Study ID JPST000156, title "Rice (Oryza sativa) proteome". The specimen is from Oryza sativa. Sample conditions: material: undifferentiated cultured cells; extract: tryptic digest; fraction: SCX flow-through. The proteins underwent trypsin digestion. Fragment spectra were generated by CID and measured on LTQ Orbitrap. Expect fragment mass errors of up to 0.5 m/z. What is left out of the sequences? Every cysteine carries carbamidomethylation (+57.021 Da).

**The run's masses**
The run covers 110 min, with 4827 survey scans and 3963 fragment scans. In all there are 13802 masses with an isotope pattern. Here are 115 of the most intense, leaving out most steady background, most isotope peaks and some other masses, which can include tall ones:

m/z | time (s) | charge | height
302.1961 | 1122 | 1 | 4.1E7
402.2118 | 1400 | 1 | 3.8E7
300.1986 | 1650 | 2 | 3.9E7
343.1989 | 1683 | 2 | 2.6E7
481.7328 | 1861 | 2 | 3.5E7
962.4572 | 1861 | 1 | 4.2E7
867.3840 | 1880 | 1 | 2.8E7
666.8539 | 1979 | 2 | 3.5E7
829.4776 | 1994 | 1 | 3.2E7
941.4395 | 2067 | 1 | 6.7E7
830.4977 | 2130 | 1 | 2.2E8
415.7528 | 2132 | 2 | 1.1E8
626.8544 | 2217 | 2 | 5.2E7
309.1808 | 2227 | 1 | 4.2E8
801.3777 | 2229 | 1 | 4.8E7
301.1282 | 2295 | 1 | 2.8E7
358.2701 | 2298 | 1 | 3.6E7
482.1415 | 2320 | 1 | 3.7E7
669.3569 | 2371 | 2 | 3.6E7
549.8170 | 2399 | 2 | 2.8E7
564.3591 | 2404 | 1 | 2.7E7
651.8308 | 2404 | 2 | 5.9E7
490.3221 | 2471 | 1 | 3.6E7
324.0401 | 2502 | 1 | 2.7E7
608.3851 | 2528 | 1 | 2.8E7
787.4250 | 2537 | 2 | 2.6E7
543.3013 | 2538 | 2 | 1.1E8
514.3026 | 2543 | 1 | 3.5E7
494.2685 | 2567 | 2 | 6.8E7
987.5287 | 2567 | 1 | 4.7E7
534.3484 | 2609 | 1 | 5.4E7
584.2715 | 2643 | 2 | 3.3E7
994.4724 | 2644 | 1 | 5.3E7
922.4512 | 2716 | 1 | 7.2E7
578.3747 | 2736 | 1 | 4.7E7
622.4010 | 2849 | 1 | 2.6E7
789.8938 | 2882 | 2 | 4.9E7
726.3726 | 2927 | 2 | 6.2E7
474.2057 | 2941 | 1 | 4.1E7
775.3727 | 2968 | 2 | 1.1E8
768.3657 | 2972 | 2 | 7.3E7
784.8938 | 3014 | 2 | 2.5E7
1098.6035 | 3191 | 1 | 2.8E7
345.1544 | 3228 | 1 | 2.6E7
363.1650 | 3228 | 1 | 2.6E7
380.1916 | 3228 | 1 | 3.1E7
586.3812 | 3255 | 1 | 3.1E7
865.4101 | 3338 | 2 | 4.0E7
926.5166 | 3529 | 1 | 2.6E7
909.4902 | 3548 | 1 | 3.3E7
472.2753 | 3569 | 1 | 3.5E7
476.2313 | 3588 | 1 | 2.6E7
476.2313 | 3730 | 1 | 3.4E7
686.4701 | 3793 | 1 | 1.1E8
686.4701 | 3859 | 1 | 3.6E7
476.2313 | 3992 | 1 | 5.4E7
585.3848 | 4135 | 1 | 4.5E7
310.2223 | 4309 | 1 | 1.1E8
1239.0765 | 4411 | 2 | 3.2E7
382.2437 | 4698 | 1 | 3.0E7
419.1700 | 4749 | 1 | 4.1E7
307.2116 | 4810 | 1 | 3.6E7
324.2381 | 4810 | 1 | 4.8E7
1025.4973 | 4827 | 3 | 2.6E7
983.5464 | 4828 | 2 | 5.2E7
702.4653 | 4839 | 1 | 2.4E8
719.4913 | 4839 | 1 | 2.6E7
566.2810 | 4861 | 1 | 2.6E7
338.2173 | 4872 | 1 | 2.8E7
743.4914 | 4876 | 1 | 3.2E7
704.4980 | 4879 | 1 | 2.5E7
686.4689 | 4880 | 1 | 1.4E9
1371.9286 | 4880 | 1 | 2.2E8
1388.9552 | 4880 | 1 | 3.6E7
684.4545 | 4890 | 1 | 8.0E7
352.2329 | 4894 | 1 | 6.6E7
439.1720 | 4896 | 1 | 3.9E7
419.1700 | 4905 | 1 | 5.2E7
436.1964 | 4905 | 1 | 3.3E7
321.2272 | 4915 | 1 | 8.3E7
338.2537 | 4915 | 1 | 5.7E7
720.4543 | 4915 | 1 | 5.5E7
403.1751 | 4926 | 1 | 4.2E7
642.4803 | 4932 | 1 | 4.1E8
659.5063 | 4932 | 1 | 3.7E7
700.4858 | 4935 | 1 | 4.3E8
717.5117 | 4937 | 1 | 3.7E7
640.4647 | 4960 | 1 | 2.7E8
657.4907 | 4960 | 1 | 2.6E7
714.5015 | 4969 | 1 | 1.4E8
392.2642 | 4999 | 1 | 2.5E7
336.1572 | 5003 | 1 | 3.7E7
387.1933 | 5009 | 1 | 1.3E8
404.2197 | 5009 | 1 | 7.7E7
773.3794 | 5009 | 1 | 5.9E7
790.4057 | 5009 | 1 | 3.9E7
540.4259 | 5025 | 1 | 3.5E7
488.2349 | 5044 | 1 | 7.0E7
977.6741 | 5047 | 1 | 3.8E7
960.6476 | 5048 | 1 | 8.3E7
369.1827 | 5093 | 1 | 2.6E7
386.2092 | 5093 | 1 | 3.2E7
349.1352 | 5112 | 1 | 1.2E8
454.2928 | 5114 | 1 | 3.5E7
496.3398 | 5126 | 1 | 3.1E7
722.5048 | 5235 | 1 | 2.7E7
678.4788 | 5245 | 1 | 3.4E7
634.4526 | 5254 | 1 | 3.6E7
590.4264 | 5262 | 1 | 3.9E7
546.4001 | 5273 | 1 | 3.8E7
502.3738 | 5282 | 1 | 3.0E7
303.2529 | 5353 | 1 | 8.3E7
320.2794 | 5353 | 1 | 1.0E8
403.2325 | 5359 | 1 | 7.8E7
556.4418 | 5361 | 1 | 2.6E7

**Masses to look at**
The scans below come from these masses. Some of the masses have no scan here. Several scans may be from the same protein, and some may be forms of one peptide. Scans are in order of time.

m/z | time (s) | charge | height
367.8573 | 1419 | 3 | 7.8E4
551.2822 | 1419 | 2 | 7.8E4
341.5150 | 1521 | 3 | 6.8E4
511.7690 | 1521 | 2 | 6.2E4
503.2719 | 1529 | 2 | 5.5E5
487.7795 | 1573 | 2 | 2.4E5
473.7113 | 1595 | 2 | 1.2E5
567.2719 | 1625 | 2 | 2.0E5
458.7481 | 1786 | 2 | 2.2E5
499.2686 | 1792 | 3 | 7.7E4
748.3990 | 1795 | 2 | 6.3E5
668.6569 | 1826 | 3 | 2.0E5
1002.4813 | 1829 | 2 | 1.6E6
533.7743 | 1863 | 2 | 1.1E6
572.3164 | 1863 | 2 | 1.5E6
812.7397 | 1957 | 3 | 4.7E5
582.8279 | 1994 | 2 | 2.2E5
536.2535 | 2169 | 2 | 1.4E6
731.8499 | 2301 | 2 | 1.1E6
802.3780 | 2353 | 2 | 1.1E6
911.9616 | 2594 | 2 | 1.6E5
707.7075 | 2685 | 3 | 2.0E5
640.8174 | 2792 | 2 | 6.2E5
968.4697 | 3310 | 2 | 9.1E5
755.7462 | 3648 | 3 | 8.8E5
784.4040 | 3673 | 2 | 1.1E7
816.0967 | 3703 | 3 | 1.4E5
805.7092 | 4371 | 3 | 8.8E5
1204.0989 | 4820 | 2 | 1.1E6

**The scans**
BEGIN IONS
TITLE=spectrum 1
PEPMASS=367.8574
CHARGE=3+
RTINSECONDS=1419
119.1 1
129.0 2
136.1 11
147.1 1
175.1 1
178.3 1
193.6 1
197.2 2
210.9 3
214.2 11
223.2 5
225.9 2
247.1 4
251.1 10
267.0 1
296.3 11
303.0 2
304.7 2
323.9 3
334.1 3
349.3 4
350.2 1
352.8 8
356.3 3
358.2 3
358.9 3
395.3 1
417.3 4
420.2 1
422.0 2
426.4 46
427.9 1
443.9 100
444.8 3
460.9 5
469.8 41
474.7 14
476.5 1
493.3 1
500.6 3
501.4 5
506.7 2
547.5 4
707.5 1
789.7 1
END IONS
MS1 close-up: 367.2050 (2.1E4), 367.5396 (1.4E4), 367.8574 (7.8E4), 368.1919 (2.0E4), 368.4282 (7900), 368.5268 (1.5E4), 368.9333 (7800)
Ions assigned: {"247.1": "y4++", "304.7": "y5++", "426.4": "y8++", "469.8": "y9++", "251.1": "b2", "417.3": "y8-H2O++", "460.9": "y9-H2O++", "223.2": "a2", "296.3": "b6-H2O++ or y5-NH3++", "136.1": "imm Y"}
Candidate sequences: {"YSGSVDAFKK": 0.99}

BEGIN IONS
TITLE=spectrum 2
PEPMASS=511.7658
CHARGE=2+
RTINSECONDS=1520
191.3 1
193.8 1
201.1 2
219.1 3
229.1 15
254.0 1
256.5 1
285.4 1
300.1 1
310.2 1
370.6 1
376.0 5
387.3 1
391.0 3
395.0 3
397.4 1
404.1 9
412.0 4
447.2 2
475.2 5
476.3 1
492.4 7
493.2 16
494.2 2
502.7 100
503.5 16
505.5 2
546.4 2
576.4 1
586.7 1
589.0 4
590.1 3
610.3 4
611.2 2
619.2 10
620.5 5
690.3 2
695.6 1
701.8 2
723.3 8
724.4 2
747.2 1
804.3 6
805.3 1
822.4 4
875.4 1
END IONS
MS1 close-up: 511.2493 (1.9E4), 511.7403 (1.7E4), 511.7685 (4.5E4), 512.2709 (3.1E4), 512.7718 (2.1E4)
Ions assigned: {"447.2": "y3", "610.3": "y4", "723.3": "y5", "822.4": "y6", "412.0": "y6++", "502.7": "p-H2O++", "611.2": "y4 M+1", "724.4": "y5 M+1"}
Candidate sequences: {"EAVLYHYK": 0.90}

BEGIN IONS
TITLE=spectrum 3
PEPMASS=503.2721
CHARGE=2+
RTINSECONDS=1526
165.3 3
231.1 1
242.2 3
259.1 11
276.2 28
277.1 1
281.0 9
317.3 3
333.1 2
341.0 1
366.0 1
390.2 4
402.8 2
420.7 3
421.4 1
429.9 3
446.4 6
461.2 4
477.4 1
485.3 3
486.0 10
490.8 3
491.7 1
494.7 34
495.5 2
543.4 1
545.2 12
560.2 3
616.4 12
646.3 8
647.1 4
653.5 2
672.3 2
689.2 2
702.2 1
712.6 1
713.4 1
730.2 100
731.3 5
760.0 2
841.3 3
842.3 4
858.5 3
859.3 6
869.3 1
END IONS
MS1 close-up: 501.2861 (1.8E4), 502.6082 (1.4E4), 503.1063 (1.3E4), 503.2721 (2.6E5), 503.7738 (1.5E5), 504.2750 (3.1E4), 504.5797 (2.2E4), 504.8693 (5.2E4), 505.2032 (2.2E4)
Ions assigned: {"317.3": "y3", "446.4": "y4", "545.2": "y5", "616.4": "y6", "730.2": "y7", "858.5": "y8", "429.9": "y8++", "276.2": "b2", "390.2": "b3", "461.2": "b4", "560.2": "b5", "859.3": "b8", "259.1": "b2-NH3", "842.3": "b8-NH3", "494.7": "p-H2O++", "731.3": "y7 M+1"}
Candidate sequences: {"FQNAVEAVK": 0.99}

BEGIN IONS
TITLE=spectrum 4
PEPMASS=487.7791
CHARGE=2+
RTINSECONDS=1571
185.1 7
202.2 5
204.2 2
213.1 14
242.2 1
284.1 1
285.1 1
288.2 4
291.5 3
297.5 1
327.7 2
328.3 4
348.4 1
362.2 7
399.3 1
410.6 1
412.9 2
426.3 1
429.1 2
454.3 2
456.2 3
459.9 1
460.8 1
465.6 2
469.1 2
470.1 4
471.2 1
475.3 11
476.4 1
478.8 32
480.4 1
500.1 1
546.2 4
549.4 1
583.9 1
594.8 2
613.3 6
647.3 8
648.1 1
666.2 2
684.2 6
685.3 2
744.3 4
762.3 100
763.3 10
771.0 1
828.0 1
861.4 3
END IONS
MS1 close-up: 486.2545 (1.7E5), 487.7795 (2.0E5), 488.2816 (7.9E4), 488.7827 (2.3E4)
Ions assigned: {"204.2": "y2", "362.2": "y4", "475.3": "y5", "546.2": "y6", "647.3": "y7", "762.3": "y8", "861.4": "y9", "213.1": "b2", "328.3": "b3", "613.3": "b6", "684.2": "b7", "744.3": "y8-H2O", "185.1": "a2", "478.8": "p-H2O++", "476.4": "y5 M+1", "648.1": "y7 M+1", "685.3": "b7 M+1", "763.3": "y8 M+1"}
Candidate sequences: {"LVDTALASGK": 0.99}

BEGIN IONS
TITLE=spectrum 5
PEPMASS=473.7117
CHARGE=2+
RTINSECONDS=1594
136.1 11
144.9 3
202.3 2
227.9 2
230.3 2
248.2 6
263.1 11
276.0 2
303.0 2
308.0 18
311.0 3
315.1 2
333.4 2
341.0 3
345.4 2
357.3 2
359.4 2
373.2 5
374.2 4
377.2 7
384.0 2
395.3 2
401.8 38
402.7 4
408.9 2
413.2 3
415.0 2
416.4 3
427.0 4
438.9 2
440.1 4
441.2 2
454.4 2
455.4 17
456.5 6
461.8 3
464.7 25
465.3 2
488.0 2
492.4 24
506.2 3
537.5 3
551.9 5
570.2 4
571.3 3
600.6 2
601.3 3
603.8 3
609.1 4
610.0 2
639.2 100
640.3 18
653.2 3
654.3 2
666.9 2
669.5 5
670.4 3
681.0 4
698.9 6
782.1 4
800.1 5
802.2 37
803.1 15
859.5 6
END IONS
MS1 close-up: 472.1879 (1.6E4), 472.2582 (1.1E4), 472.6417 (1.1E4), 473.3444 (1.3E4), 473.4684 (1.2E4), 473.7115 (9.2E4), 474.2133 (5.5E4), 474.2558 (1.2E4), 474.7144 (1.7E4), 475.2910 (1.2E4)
Ions assigned: {"248.2": "y2", "377.2": "y3", "492.4": "y4", "639.2": "y5", "802.2": "y6", "401.8": "y6++", "859.5": "y7", "144.9": "b2", "308.0": "b3", "455.4": "b4", "570.2": "b5", "464.7": "p-H2O++", "136.1": "imm Y", "456.5": "b4 M+1", "640.3": "y5 M+1", "803.1": "y6 M+1"}
Candidate sequences: {"SGYFDETK": 0.99}

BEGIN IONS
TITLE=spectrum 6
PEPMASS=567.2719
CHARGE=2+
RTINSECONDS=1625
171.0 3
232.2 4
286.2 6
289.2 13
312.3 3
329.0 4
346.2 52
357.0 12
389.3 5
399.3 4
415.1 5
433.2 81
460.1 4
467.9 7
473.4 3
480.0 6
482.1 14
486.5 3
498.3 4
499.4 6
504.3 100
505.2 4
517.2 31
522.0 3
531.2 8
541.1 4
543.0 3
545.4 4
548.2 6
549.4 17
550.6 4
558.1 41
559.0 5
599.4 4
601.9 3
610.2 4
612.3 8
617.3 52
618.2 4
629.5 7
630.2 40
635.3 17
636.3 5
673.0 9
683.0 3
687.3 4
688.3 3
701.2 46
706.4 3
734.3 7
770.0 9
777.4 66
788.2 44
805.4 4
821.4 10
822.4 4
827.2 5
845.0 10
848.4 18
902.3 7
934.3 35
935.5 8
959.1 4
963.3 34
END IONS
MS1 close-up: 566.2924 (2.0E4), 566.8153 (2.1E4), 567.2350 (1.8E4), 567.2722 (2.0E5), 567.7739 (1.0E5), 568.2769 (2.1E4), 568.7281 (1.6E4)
Ions assigned: {"232.2": "y2", "289.2": "y3", "346.2": "y4", "433.2": "y5", "504.3": "y6", "617.3": "y7", "777.4": "y8", "848.4": "y9", "963.3": "y10", "482.1": "y10++", "171.0": "b2", "286.2": "b3", "357.0": "b4", "517.2": "b5", "630.2": "b6", "701.2": "b7", "788.2": "b8", "902.3": "b10", "415.1": "y5-H2O", "599.4": "y7-H2O", "612.3": "b6-H2O", "558.1": "p-H2O++", "505.2": "y6 M+1", "618.2": "y7 M+1"}
Candidate sequences: {"GIDACIASGGGR": 0.99}

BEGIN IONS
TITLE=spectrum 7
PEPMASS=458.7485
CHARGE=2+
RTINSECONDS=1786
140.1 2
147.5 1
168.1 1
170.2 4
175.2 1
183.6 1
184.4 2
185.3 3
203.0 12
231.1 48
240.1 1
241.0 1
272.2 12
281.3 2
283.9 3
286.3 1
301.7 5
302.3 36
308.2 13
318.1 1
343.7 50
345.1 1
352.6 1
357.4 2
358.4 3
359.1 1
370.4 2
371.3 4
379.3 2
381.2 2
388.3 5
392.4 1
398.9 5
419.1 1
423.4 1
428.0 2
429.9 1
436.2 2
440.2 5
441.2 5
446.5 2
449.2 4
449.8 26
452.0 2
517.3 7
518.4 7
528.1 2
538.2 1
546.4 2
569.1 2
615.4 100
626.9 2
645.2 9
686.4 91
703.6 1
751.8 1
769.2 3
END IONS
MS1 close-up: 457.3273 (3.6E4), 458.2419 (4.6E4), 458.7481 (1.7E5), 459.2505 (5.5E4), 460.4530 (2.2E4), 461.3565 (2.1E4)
Ions assigned: {"272.2": "y2", "371.3": "y3", "615.4": "y5", "308.2": "y5++", "686.4": "y6", "343.7": "y6++", "231.1": "b2", "302.3": "b3", "645.2": "b6", "381.2": "b4-H2O", "528.1": "b5-H2O", "203.0": "a2", "449.8": "p-H2O++"}
Candidate sequences: {"TEAPFVPR": 0.99}

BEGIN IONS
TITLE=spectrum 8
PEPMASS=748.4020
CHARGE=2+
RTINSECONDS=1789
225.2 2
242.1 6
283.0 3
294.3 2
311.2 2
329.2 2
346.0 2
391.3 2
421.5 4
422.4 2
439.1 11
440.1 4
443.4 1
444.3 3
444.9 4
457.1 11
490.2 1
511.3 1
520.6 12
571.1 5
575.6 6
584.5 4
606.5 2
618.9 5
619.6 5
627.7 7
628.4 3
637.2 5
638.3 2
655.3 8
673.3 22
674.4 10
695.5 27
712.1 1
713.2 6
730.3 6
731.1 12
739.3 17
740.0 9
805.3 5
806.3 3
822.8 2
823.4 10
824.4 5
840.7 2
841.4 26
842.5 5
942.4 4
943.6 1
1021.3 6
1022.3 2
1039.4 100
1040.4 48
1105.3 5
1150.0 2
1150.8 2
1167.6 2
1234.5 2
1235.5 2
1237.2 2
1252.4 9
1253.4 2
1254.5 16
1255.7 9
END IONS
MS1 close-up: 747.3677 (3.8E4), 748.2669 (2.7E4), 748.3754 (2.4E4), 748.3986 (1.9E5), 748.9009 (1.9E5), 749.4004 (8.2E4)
Ions assigned: {"391.3": "y3", "673.3": "y6", "841.4": "y8", "942.4": "y9", "1039.4": "y10", "520.6": "y10++", "1254.5": "y12", "627.7": "y12++", "242.1": "b2", "457.1": "b4", "823.4": "b8", "1252.4": "b12", "439.1": "b4-H2O", "637.2": "b6-H2O", "805.3": "b8-H2O", "739.3": "p-H2O++", "674.4": "y6 M+1", "842.5": "y8 M+1", "943.6": "y9 M+1", "1040.4": "y10 M+1", "1253.4": "b12 M+1", "1255.7": "y12 M+1"}
Candidate sequences: {"LQSQPTPAPGQFPK": 0.99}

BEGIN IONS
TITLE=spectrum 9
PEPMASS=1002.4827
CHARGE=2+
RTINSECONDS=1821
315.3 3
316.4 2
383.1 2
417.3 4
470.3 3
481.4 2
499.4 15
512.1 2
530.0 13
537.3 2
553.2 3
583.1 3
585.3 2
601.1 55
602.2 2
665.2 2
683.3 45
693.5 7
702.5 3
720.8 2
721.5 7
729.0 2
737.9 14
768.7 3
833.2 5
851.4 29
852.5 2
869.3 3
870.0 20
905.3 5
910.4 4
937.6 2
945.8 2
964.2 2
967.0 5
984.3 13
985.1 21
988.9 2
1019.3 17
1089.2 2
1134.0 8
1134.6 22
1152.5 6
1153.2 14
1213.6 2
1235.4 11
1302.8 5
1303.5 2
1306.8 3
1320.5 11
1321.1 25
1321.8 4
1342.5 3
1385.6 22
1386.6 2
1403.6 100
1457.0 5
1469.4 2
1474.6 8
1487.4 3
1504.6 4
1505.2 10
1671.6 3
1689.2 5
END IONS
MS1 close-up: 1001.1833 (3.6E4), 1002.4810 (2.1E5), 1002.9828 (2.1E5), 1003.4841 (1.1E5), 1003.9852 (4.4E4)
Ions assigned: {"499.4": "y5", "683.3": "y7", "851.4": "y9", "1019.3": "y11", "1134.6": "y12", "1235.4": "y13", "1403.6": "y15", "702.5": "y15++", "1474.6": "y16", "737.9": "y16++", "910.4": "y19++", "530.0": "b5", "601.1": "b6", "870.0": "b9", "985.1": "b10", "1153.2": "b12", "1321.1": "b14", "1505.2": "b16", "833.2": "y9-H2O", "905.3": "y10-NH3", "1385.6": "y15-H2O", "512.1": "b5-H2O", "583.1": "b6-H2O", "967.0": "b10-H2O", "1487.4": "b16-H2O", "1671.6": "b18-H2O", "602.2": "b6 M+1", "852.5": "y9 M+1"}
Candidate sequences: {"(+42.01)-AATDEAPATDPAPAPSPSPAK": 0.99}

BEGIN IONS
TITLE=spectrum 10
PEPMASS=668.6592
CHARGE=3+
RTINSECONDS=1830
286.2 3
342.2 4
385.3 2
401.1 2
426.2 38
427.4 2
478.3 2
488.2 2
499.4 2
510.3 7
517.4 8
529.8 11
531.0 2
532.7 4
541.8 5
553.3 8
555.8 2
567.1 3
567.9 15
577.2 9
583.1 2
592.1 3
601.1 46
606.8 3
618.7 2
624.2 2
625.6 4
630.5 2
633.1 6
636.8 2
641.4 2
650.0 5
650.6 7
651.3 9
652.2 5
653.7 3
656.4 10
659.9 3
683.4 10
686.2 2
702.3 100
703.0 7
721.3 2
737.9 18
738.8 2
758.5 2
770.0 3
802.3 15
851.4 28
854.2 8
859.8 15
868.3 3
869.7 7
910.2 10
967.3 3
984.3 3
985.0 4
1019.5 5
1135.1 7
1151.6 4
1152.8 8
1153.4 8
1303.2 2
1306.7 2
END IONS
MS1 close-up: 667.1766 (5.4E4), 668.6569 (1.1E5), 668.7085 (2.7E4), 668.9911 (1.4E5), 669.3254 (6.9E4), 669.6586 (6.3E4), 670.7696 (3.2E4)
Same neutral mass as scan 9, in a different charge state and at about the same time. The peaks in common include scan 9's b6, b12, y7, y9, y11, y15++, y16++ and y19++.
Ions assigned: {"683.4": "y7", "342.2": "y7++", "851.4": "y9", "426.2": "y9++", "1019.5": "y11", "510.3": "y11++", "567.9": "y12++", "653.7": "y14++", "702.3": "y15++", "737.9": "y16++", "859.8": "y18++", "910.2": "y19++", "286.2": "b3", "401.1": "b4", "529.8": "b5", "601.1": "b6", "541.8": "b11++", "1153.4": "b12", "577.2": "b12++", "583.1": "b6-H2O", "967.3": "b10-H2O", "802.3": "y17++ or b17++"}
Candidate sequences: {"(+42.01)-AATDEAPATDPAPAPSPSPAK": 0.99}

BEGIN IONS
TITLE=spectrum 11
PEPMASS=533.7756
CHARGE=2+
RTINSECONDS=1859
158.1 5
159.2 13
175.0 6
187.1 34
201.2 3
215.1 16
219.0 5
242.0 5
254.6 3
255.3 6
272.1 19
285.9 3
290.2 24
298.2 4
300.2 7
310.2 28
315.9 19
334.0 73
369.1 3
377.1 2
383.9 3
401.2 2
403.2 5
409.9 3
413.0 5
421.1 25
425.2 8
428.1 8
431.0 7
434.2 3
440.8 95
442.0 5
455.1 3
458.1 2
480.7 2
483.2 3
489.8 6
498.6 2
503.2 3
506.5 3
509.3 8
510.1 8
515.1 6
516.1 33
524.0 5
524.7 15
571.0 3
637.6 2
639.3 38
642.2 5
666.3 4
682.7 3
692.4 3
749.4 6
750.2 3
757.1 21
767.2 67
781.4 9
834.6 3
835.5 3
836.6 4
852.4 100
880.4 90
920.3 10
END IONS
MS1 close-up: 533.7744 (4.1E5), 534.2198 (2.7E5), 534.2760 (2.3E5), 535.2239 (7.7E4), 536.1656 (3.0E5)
Ions assigned: {"310.2": "y2", "425.2": "y3", "639.3": "y5", "767.2": "y6", "880.4": "y7", "440.8": "y7++", "187.1": "b2", "300.2": "b3", "428.1": "b4", "642.2": "b6", "920.3": "b8", "749.4": "y6-H2O", "509.3": "b5-H2O", "159.2": "a2", "272.1": "a3", "524.7": "p-H2O++"}
Candidate sequences: {"SVIQVDDYK": 0.99}

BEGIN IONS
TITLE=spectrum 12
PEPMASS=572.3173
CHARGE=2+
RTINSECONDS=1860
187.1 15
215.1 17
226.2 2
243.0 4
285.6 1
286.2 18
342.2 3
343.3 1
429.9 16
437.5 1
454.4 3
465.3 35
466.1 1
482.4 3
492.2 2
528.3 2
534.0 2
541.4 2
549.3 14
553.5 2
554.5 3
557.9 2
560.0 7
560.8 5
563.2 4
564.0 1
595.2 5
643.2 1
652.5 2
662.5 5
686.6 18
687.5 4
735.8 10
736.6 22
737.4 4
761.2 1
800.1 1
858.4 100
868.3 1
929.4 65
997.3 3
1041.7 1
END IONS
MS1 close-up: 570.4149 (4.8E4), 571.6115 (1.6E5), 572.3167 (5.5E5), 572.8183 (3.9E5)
Ions assigned: {"492.2": "y4", "549.3": "y5", "662.5": "y6", "858.4": "y8", "429.9": "y8++", "929.4": "y9", "465.3": "y9++", "215.1": "b2", "286.2": "b3", "482.4": "b5", "595.2": "b6", "997.3": "b10", "187.1": "a2", "454.4": "a5", "563.2": "p-H2O++"}
Candidate sequences: {"TLAPVLGSEEK": 0.99}

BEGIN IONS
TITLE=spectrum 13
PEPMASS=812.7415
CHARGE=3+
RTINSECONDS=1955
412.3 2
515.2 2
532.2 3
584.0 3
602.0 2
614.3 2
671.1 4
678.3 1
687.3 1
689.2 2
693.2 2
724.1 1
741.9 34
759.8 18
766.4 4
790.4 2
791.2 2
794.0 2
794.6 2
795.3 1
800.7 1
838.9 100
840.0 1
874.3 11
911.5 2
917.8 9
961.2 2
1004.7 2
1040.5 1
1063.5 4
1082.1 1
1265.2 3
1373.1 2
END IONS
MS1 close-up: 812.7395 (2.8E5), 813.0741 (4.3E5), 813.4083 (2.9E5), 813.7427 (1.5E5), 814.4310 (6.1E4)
Ions assigned: {"412.3": "y4", "766.4": "y8", "1063.5": "y11", "532.2": "y11++", "741.9": "y15++", "838.9": "y17++", "874.3": "y18++", "917.8": "y19++", "515.2": "b6", "689.2": "b8", "614.3": "b14-H2O++"}
Candidate sequences: {"(+42.01)-ATAAASSSAPPPPPQPAEPAADPPAK": 0.90}

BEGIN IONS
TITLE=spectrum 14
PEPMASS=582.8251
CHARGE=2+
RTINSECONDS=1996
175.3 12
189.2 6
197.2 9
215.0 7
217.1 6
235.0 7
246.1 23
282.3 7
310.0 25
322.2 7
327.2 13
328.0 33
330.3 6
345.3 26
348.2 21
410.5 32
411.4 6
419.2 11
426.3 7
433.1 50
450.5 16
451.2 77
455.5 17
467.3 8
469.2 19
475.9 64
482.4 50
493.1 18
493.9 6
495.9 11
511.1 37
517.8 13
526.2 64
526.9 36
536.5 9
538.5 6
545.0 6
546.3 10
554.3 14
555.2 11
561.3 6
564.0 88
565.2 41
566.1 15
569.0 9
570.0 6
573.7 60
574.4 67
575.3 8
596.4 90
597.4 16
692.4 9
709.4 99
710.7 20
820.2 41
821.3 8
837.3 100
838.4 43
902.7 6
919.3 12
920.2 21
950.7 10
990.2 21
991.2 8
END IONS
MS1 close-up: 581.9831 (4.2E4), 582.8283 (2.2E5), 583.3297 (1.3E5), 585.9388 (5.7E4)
Ions assigned: {"175.3": "y1", "246.1": "y2", "345.3": "y3", "482.4": "y4", "596.4": "y5", "709.4": "y6", "837.3": "y7", "419.2": "y7++", "950.7": "y8", "475.9": "y8++", "526.2": "y9++", "215.0": "b2", "328.0": "b3", "820.2": "b7", "495.9": "b9++", "327.2": "y3-H2O", "692.4": "y6-NH3", "197.2": "b2-H2O", "310.0": "b3-H2O", "902.7": "b8-NH3", "573.7": "p-H2O++", "597.4": "y5 M+1", "821.3": "b7 M+1", "838.4": "y7 M+1"}
Candidate sequences: {"(+42.01)-ATLQLNHVAR": 0.99}

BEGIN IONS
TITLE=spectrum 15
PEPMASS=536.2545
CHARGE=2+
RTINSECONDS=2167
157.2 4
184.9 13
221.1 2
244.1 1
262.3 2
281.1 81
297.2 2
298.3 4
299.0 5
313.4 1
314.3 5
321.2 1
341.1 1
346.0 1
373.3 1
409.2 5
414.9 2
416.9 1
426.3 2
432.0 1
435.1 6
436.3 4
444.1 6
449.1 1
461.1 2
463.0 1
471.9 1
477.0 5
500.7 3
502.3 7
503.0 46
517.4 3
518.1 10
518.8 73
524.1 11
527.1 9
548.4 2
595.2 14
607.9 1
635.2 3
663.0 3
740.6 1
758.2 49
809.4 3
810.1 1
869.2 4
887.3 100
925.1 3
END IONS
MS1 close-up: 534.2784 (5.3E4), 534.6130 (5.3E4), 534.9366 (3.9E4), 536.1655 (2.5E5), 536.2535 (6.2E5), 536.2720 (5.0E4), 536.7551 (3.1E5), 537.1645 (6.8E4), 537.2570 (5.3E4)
Ions assigned: {"409.2": "y3", "524.1": "y4", "595.2": "y5", "298.3": "y5++", "758.2": "y6", "887.3": "y7", "444.1": "y7++", "500.7": "y8++", "184.9": "b2", "314.3": "b3", "477.0": "b4", "869.2": "y7-H2O", "435.1": "y7-H2O++", "157.2": "a2", "635.2": "a6", "527.1": "p-H2O++"}
Candidate sequences: {"ALEYADFDK": 0.99}

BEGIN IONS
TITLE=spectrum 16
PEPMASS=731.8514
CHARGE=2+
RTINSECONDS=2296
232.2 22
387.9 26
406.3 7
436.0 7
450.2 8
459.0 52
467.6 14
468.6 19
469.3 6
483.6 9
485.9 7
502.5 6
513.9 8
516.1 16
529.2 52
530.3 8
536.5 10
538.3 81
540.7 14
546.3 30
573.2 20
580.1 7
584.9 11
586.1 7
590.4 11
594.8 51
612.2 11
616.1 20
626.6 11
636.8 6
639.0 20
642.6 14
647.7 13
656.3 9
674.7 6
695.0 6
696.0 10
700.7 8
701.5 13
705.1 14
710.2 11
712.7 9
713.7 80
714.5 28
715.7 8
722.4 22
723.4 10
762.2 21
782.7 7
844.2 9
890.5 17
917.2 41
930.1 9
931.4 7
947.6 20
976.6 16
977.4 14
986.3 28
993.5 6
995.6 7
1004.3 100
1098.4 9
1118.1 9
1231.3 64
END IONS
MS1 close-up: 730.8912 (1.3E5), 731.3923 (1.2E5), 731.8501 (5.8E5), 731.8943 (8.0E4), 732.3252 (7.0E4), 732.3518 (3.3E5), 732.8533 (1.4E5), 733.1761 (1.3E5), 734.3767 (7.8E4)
Ions assigned: {"232.2": "y2", "546.3": "y5", "762.2": "y7", "890.5": "y8", "1004.3": "y10", "502.5": "y10++", "538.3": "y11++", "594.8": "y12++", "387.9": "b3", "516.1": "b5", "573.2": "b6", "917.2": "b9", "1231.3": "b12", "459.0": "b4 or y4", "529.2": "y11-H2O++ or y5-NH3", "986.3": "b10-H2O or y10-H2O"}
Candidate sequences: {"(-17.03)-QYLAGGQDTSNLGR": 0.99}

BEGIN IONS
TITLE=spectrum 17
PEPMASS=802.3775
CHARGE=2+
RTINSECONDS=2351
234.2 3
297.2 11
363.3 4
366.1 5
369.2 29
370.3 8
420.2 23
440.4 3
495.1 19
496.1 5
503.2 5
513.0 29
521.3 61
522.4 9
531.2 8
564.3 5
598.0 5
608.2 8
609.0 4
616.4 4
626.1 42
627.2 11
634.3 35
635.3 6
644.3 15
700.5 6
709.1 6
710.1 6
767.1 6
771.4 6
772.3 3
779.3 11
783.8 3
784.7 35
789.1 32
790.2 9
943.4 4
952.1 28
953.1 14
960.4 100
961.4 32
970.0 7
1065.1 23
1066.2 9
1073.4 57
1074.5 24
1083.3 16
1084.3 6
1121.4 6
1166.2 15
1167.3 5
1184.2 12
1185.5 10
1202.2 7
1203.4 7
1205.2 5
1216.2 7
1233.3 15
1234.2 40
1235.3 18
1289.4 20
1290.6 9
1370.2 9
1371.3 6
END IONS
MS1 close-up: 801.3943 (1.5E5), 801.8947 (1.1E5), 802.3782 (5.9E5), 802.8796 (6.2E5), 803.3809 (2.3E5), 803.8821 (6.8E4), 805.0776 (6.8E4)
Ions assigned: {"234.2": "y2", "363.3": "y3", "420.2": "y4", "521.3": "y5", "634.3": "y6", "960.4": "y8", "1073.4": "y9", "1289.4": "y11", "531.2": "b5", "644.3": "b6", "1083.3": "b9", "943.4": "y8-NH3", "297.2": "b3-H2O", "513.0": "b5-H2O", "626.1": "b6-H2O", "789.1": "b7-H2O", "779.3": "y7-H2O or a7", "522.4": "y5 M+1", "635.3": "y6 M+1", "790.2": "b7-H2O M+1", "961.4": "y8 M+1", "1074.5": "y9 M+1", "1084.3": "b9 M+1", "1290.6": "y11 M+1"}
Candidate sequences: {"EGQSEIYYITGESK": 0.99}

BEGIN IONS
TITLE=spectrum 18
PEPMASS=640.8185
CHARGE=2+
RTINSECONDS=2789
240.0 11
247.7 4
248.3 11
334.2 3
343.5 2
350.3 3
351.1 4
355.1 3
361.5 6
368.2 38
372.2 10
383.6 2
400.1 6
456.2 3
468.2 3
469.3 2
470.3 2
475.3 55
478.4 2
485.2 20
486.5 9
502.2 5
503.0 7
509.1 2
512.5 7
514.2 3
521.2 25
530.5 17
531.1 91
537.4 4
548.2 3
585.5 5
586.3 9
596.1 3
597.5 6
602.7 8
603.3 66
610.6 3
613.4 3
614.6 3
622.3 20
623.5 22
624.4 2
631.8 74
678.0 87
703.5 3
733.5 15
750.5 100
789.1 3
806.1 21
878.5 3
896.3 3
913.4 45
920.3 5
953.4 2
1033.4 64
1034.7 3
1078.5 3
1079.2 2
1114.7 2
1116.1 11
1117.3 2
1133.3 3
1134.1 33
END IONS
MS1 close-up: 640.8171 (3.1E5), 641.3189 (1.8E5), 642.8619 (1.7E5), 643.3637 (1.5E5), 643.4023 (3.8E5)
Ions assigned: {"248.3": "y2", "475.3": "y4", "603.3": "y5", "750.5": "y6", "913.4": "y7", "521.2": "y8++", "240.0": "b2", "368.2": "b3", "531.1": "b4", "678.0": "b5", "806.1": "b6", "920.3": "b7", "1033.4": "b8", "586.3": "y5-NH3", "351.1": "b3-NH3", "514.2": "b4-NH3", "631.8": "p-H2O++"}
Candidate sequences: {"(-17.03)-QQQYFQNLTK": 0.99}

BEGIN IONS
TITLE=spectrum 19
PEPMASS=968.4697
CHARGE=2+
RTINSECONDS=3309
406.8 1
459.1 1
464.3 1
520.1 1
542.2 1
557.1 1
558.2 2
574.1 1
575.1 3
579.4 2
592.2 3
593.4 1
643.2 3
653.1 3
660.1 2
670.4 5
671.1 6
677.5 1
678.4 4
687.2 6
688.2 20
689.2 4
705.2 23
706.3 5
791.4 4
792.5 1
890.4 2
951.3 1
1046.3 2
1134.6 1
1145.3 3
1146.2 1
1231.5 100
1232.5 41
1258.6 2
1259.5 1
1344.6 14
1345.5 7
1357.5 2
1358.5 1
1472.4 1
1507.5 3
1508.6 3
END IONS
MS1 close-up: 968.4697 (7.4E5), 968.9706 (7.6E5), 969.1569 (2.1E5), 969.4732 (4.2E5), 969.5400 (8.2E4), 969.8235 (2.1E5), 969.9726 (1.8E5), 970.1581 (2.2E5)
Ions assigned: {"579.4": "y5", "678.4": "y6", "791.4": "y7", "890.4": "y8", "1231.5": "y11", "1344.6": "y12", "592.2": "b5", "705.2": "b6", "1145.3": "b10", "1258.6": "b11", "660.1": "y6-H2O", "575.1": "b5-NH3", "687.2": "b6-H2O", "688.2": "b6-NH3", "689.2": "b6-NH3 M+1", "706.3": "b6 M+1", "792.5": "y7 M+1", "1146.2": "b10 M+1", "1232.5": "y11 M+1", "1259.5": "b11 M+1", "1345.5": "y12 M+1"}
Candidate sequences: {"ANDQYLPPFVIVDDSDK": 0.99}

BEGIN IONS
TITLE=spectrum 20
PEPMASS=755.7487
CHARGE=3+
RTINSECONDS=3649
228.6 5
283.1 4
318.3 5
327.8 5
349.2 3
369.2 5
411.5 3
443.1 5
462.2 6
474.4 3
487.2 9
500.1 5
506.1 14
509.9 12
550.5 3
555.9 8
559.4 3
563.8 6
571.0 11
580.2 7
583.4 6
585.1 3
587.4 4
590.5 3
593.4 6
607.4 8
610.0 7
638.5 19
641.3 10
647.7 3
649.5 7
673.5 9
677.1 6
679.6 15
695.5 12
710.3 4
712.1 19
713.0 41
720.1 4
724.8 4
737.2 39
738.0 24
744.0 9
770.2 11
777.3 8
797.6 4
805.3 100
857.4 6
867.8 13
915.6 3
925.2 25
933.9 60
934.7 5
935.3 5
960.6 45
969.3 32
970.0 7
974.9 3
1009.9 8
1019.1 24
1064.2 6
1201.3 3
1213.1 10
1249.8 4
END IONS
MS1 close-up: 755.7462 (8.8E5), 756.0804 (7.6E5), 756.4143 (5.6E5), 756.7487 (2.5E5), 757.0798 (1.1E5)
Ions assigned: {"857.4": "y7", "563.8": "y10++", "713.0": "y13++", "805.3": "y16++", "933.9": "y19++", "969.3": "y20++", "1019.1": "y21++", "770.2": "b9", "925.2": "y19-H2O++", "960.6": "y20-H2O++", "638.5": "b7-H2O", "695.5": "b8-H2O"}
Candidate sequences: {"DLVAGTVGGAANLIVGHPFDTIK": 0.90}

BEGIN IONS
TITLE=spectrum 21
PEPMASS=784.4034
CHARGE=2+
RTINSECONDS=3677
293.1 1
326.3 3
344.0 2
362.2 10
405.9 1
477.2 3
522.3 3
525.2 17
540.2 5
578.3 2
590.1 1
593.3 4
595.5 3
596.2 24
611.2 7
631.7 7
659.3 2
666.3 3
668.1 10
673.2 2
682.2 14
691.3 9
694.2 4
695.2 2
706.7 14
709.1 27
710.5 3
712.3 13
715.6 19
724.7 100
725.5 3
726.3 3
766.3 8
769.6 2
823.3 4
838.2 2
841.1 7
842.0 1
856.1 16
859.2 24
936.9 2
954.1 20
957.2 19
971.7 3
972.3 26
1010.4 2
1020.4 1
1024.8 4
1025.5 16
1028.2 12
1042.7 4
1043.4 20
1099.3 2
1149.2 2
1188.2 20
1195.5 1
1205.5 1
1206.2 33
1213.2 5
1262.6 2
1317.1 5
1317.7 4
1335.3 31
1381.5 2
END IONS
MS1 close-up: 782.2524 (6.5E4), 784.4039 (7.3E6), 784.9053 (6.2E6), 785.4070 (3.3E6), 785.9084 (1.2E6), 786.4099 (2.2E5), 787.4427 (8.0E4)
Ions assigned: {"362.2": "y3", "525.2": "y4", "596.2": "y5", "709.1": "y6", "856.1": "y7", "957.2": "y8", "1028.2": "y9", "1099.3": "y10", "1381.5": "y13", "540.2": "b6", "611.2": "b7", "712.3": "b8", "859.2": "b9", "972.3": "b10", "1043.4": "b11", "1206.2": "b12", "1335.3": "b13", "691.3": "y6-H2O", "1010.4": "y9-H2O", "593.3": "b7-H2O", "694.2": "b8-H2O", "954.1": "b10-H2O", "1025.5": "b11-H2O", "1188.2": "b12-H2O"}
Candidate sequences: {"SVPANAATFLAYEIT": 0.99}

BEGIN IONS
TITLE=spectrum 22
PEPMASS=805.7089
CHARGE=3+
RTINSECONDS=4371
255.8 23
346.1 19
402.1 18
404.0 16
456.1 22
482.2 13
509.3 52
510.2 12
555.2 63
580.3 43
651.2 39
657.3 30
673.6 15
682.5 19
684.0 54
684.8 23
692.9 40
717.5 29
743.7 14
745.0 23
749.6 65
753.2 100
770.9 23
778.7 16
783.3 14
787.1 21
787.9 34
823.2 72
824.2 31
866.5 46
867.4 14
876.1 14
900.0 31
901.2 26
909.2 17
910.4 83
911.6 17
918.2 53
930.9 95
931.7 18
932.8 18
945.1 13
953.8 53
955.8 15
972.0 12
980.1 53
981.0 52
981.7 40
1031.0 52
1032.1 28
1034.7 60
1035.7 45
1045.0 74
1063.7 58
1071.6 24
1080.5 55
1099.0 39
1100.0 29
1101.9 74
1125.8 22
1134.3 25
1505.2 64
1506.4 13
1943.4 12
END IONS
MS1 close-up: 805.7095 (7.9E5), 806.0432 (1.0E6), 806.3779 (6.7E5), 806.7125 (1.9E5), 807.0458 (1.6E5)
Ions assigned: {"346.1": "y4", "509.3": "y5", "580.3": "y6", "651.2": "y7", "910.4": "y10", "657.3": "y14++", "692.9": "y15++", "749.6": "y16++", "866.5": "y18++", "930.9": "y19++", "1045.0": "y21++", "1080.5": "y22++", "456.1": "b5", "555.2": "b6", "682.5": "b13++", "953.8": "b20++", "1063.7": "b22++", "1071.6": "y22-H2O++", "787.9": "b16-H2O++", "945.1": "b20-H2O++", "1125.8": "b24-H2O++", "753.2": "b15++ or b8-H2O", "823.2": "y9 or y17++", "918.2": "b19++ or b9", "510.2": "y5 M+1"}
Candidate sequences: {"(+42.01)-AAAAEVESFLATCAASGDAAYGAAK": 0.99}

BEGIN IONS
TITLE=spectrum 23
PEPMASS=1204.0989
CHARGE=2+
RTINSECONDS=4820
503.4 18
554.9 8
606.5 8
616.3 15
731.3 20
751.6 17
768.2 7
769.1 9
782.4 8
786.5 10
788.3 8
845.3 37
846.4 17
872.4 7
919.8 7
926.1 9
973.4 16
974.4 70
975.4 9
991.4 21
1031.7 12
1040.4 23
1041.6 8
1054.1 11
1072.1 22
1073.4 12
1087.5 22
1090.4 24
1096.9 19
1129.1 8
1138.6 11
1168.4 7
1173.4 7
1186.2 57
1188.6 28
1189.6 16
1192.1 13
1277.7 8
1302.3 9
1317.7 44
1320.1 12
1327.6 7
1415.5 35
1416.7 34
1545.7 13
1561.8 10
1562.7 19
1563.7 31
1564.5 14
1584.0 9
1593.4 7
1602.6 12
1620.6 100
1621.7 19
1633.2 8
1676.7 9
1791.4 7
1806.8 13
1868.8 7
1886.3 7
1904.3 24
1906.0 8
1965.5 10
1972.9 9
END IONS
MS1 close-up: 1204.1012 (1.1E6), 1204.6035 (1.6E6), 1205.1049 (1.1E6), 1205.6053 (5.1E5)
Ions assigned: {"503.4": "y4", "616.3": "y5", "731.3": "y6", "845.3": "y7", "974.4": "y8", "1087.5": "y9", "1188.6": "y10", "1317.7": "y11", "1563.7": "y13", "782.4": "y13++", "1620.6": "y14", "1806.8": "y16", "1040.4": "y19++", "1096.9": "y20++", "991.4": "b10", "1090.4": "b11", "1562.7": "b15", "1676.7": "b16", "1545.7": "y13-H2O", "1602.6": "y14-H2O", "973.4": "b10-H2O", "1415.5": "b14-H2O", "846.4": "y7 M+1", "975.4": "y8 M+1", "1189.6": "y10 M+1", "1621.7": "y14 M+1"}
Candidate sequences: {"DVLDGTSVGFVETLENDLSQLR": 0.99}

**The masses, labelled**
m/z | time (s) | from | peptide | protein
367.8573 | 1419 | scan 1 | YSGSVDAFKK | Os10g0573800 protein (A3C7K0)
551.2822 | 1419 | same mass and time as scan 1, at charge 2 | YSGSVDAFKK | Os10g0573800 protein (A3C7K0)
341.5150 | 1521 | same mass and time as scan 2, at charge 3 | EAVLYHYK | Os05g0432700 protein (A0A0P0WMW0)
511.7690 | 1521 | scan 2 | EAVLYHYK | Os05g0432700 protein (A0A0P0WMW0)
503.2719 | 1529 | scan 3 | FQNAVEAVK | phosphoglycerate mutase (2,3-diphosphoglycerate-independent) (B9FKT5)
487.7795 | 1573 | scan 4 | LVDTALASGK | phosphoglycerate mutase (2,3-diphosphoglycerate-independent) (B9FKT5)
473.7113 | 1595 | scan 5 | SGYFDETK | phosphoglycerate mutase (2,3-diphosphoglycerate-independent) (B9FKT5)
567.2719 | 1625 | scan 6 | GIDACIASGGGR | phosphoglycerate mutase (2,3-diphosphoglycerate-independent) (B9FKT5)
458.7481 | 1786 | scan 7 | TEAPFVPR | Uncharacterized protein (B9FUJ2)
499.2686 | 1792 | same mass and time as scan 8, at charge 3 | LQSQPTPAPGQFPK | Os10g0573800 protein (A3C7K0)
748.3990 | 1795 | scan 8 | LQSQPTPAPGQFPK | Os10g0573800 protein (A3C7K0)
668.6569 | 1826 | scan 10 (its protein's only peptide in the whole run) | (+42.01)-AATDEAPATDPAPAPSPSPAK | Os04g0395700 protein (Q0JDL3) (rests on one peptide)
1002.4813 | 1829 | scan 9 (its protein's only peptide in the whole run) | (+42.01)-AATDEAPATDPAPAPSPSPAK | Os04g0395700 protein (Q0JDL3) (rests on one peptide)
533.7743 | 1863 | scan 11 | SVIQVDDYK | Os10g0573800 protein (A3C7K0)
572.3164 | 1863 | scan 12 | TLAPVLGSEEK | Os05g0432700 protein (A0A0P0WMW0)
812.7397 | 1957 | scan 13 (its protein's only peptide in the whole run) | (+42.01)-ATAAASSSAPPPPPQPAEPAADPPAK | Expressed protein (Q0DQ02) (rests on one peptide)
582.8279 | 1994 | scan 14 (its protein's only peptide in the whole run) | (+42.01)-ATLQLNHVAR | VOC domain-containing protein (Q850T6) (rests on one peptide)
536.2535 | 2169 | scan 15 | ALEYADFDK | a variant or close relative of phosphoglycerate mutase (2,3-diphosphoglycerate-independent) (B9FKT5)
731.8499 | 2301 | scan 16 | (-17.03)-QYLAGGQDTSNLGR | Os10g0573800 protein (A3C7K0)
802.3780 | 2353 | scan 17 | EGQSEIYYITGESK | HSP81-3 (or a close relative)
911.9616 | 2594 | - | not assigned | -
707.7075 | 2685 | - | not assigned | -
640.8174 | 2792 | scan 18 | (-17.03)-QQQYFQNLTK | Uncharacterized protein (B9FUJ2)
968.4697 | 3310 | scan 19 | ANDQYLPPFVIVDDSDK | phosphoglycerate mutase (2,3-diphosphoglycerate-independent) (B9FKT5)
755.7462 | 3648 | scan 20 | DLVAGTVGGAANLIVGHPFDTIK | Os10g0573800 protein (A3C7K0)
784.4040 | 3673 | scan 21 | SVPANAATFLAYEIT | Os10g0573800 protein (A3C7K0)
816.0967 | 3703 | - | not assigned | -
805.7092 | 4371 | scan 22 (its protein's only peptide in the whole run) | (+42.01)-AAAAEVESFLATCAASGDAAYGAAK | methionine S-methyltransferase (Q65XI9) (rests on one peptide)
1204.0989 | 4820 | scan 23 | DVLDGTSVGFVETLENDLSQLR | phosphoglycerate mutase (2,3-diphosphoglycerate-independent) (B9FKT5)

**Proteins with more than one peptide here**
- Scans 1, 8, 11, 16, 20 and 21: 6 peptides of Os10g0573800 protein (Os10g0573800, A3C7K0). These scans cover residues 7-29, 32-45, 196-209, 235-243, 247-256 and 277-291 of its 296 residues.
- Scans 2 and 12: 2 peptides of Os05g0432700 protein (Os05g0432700, A0A0P0WMW0). These scans cover residues 67-77 and 80-87 of its 138 residues.
- Scans 3, 4, 5, 6, 15, 19 and 23: 7 peptides of phosphoglycerate mutase (2,3-diphosphoglycerate-independent) (Os05g0482700, B9FKT5) or of its close relatives.
- Scans 7 and 18: 2 peptides of Uncharacterized protein (OsJ_25365, B9FUJ2). These scans cover residues 62-69 and 75-84 of its 127 residues.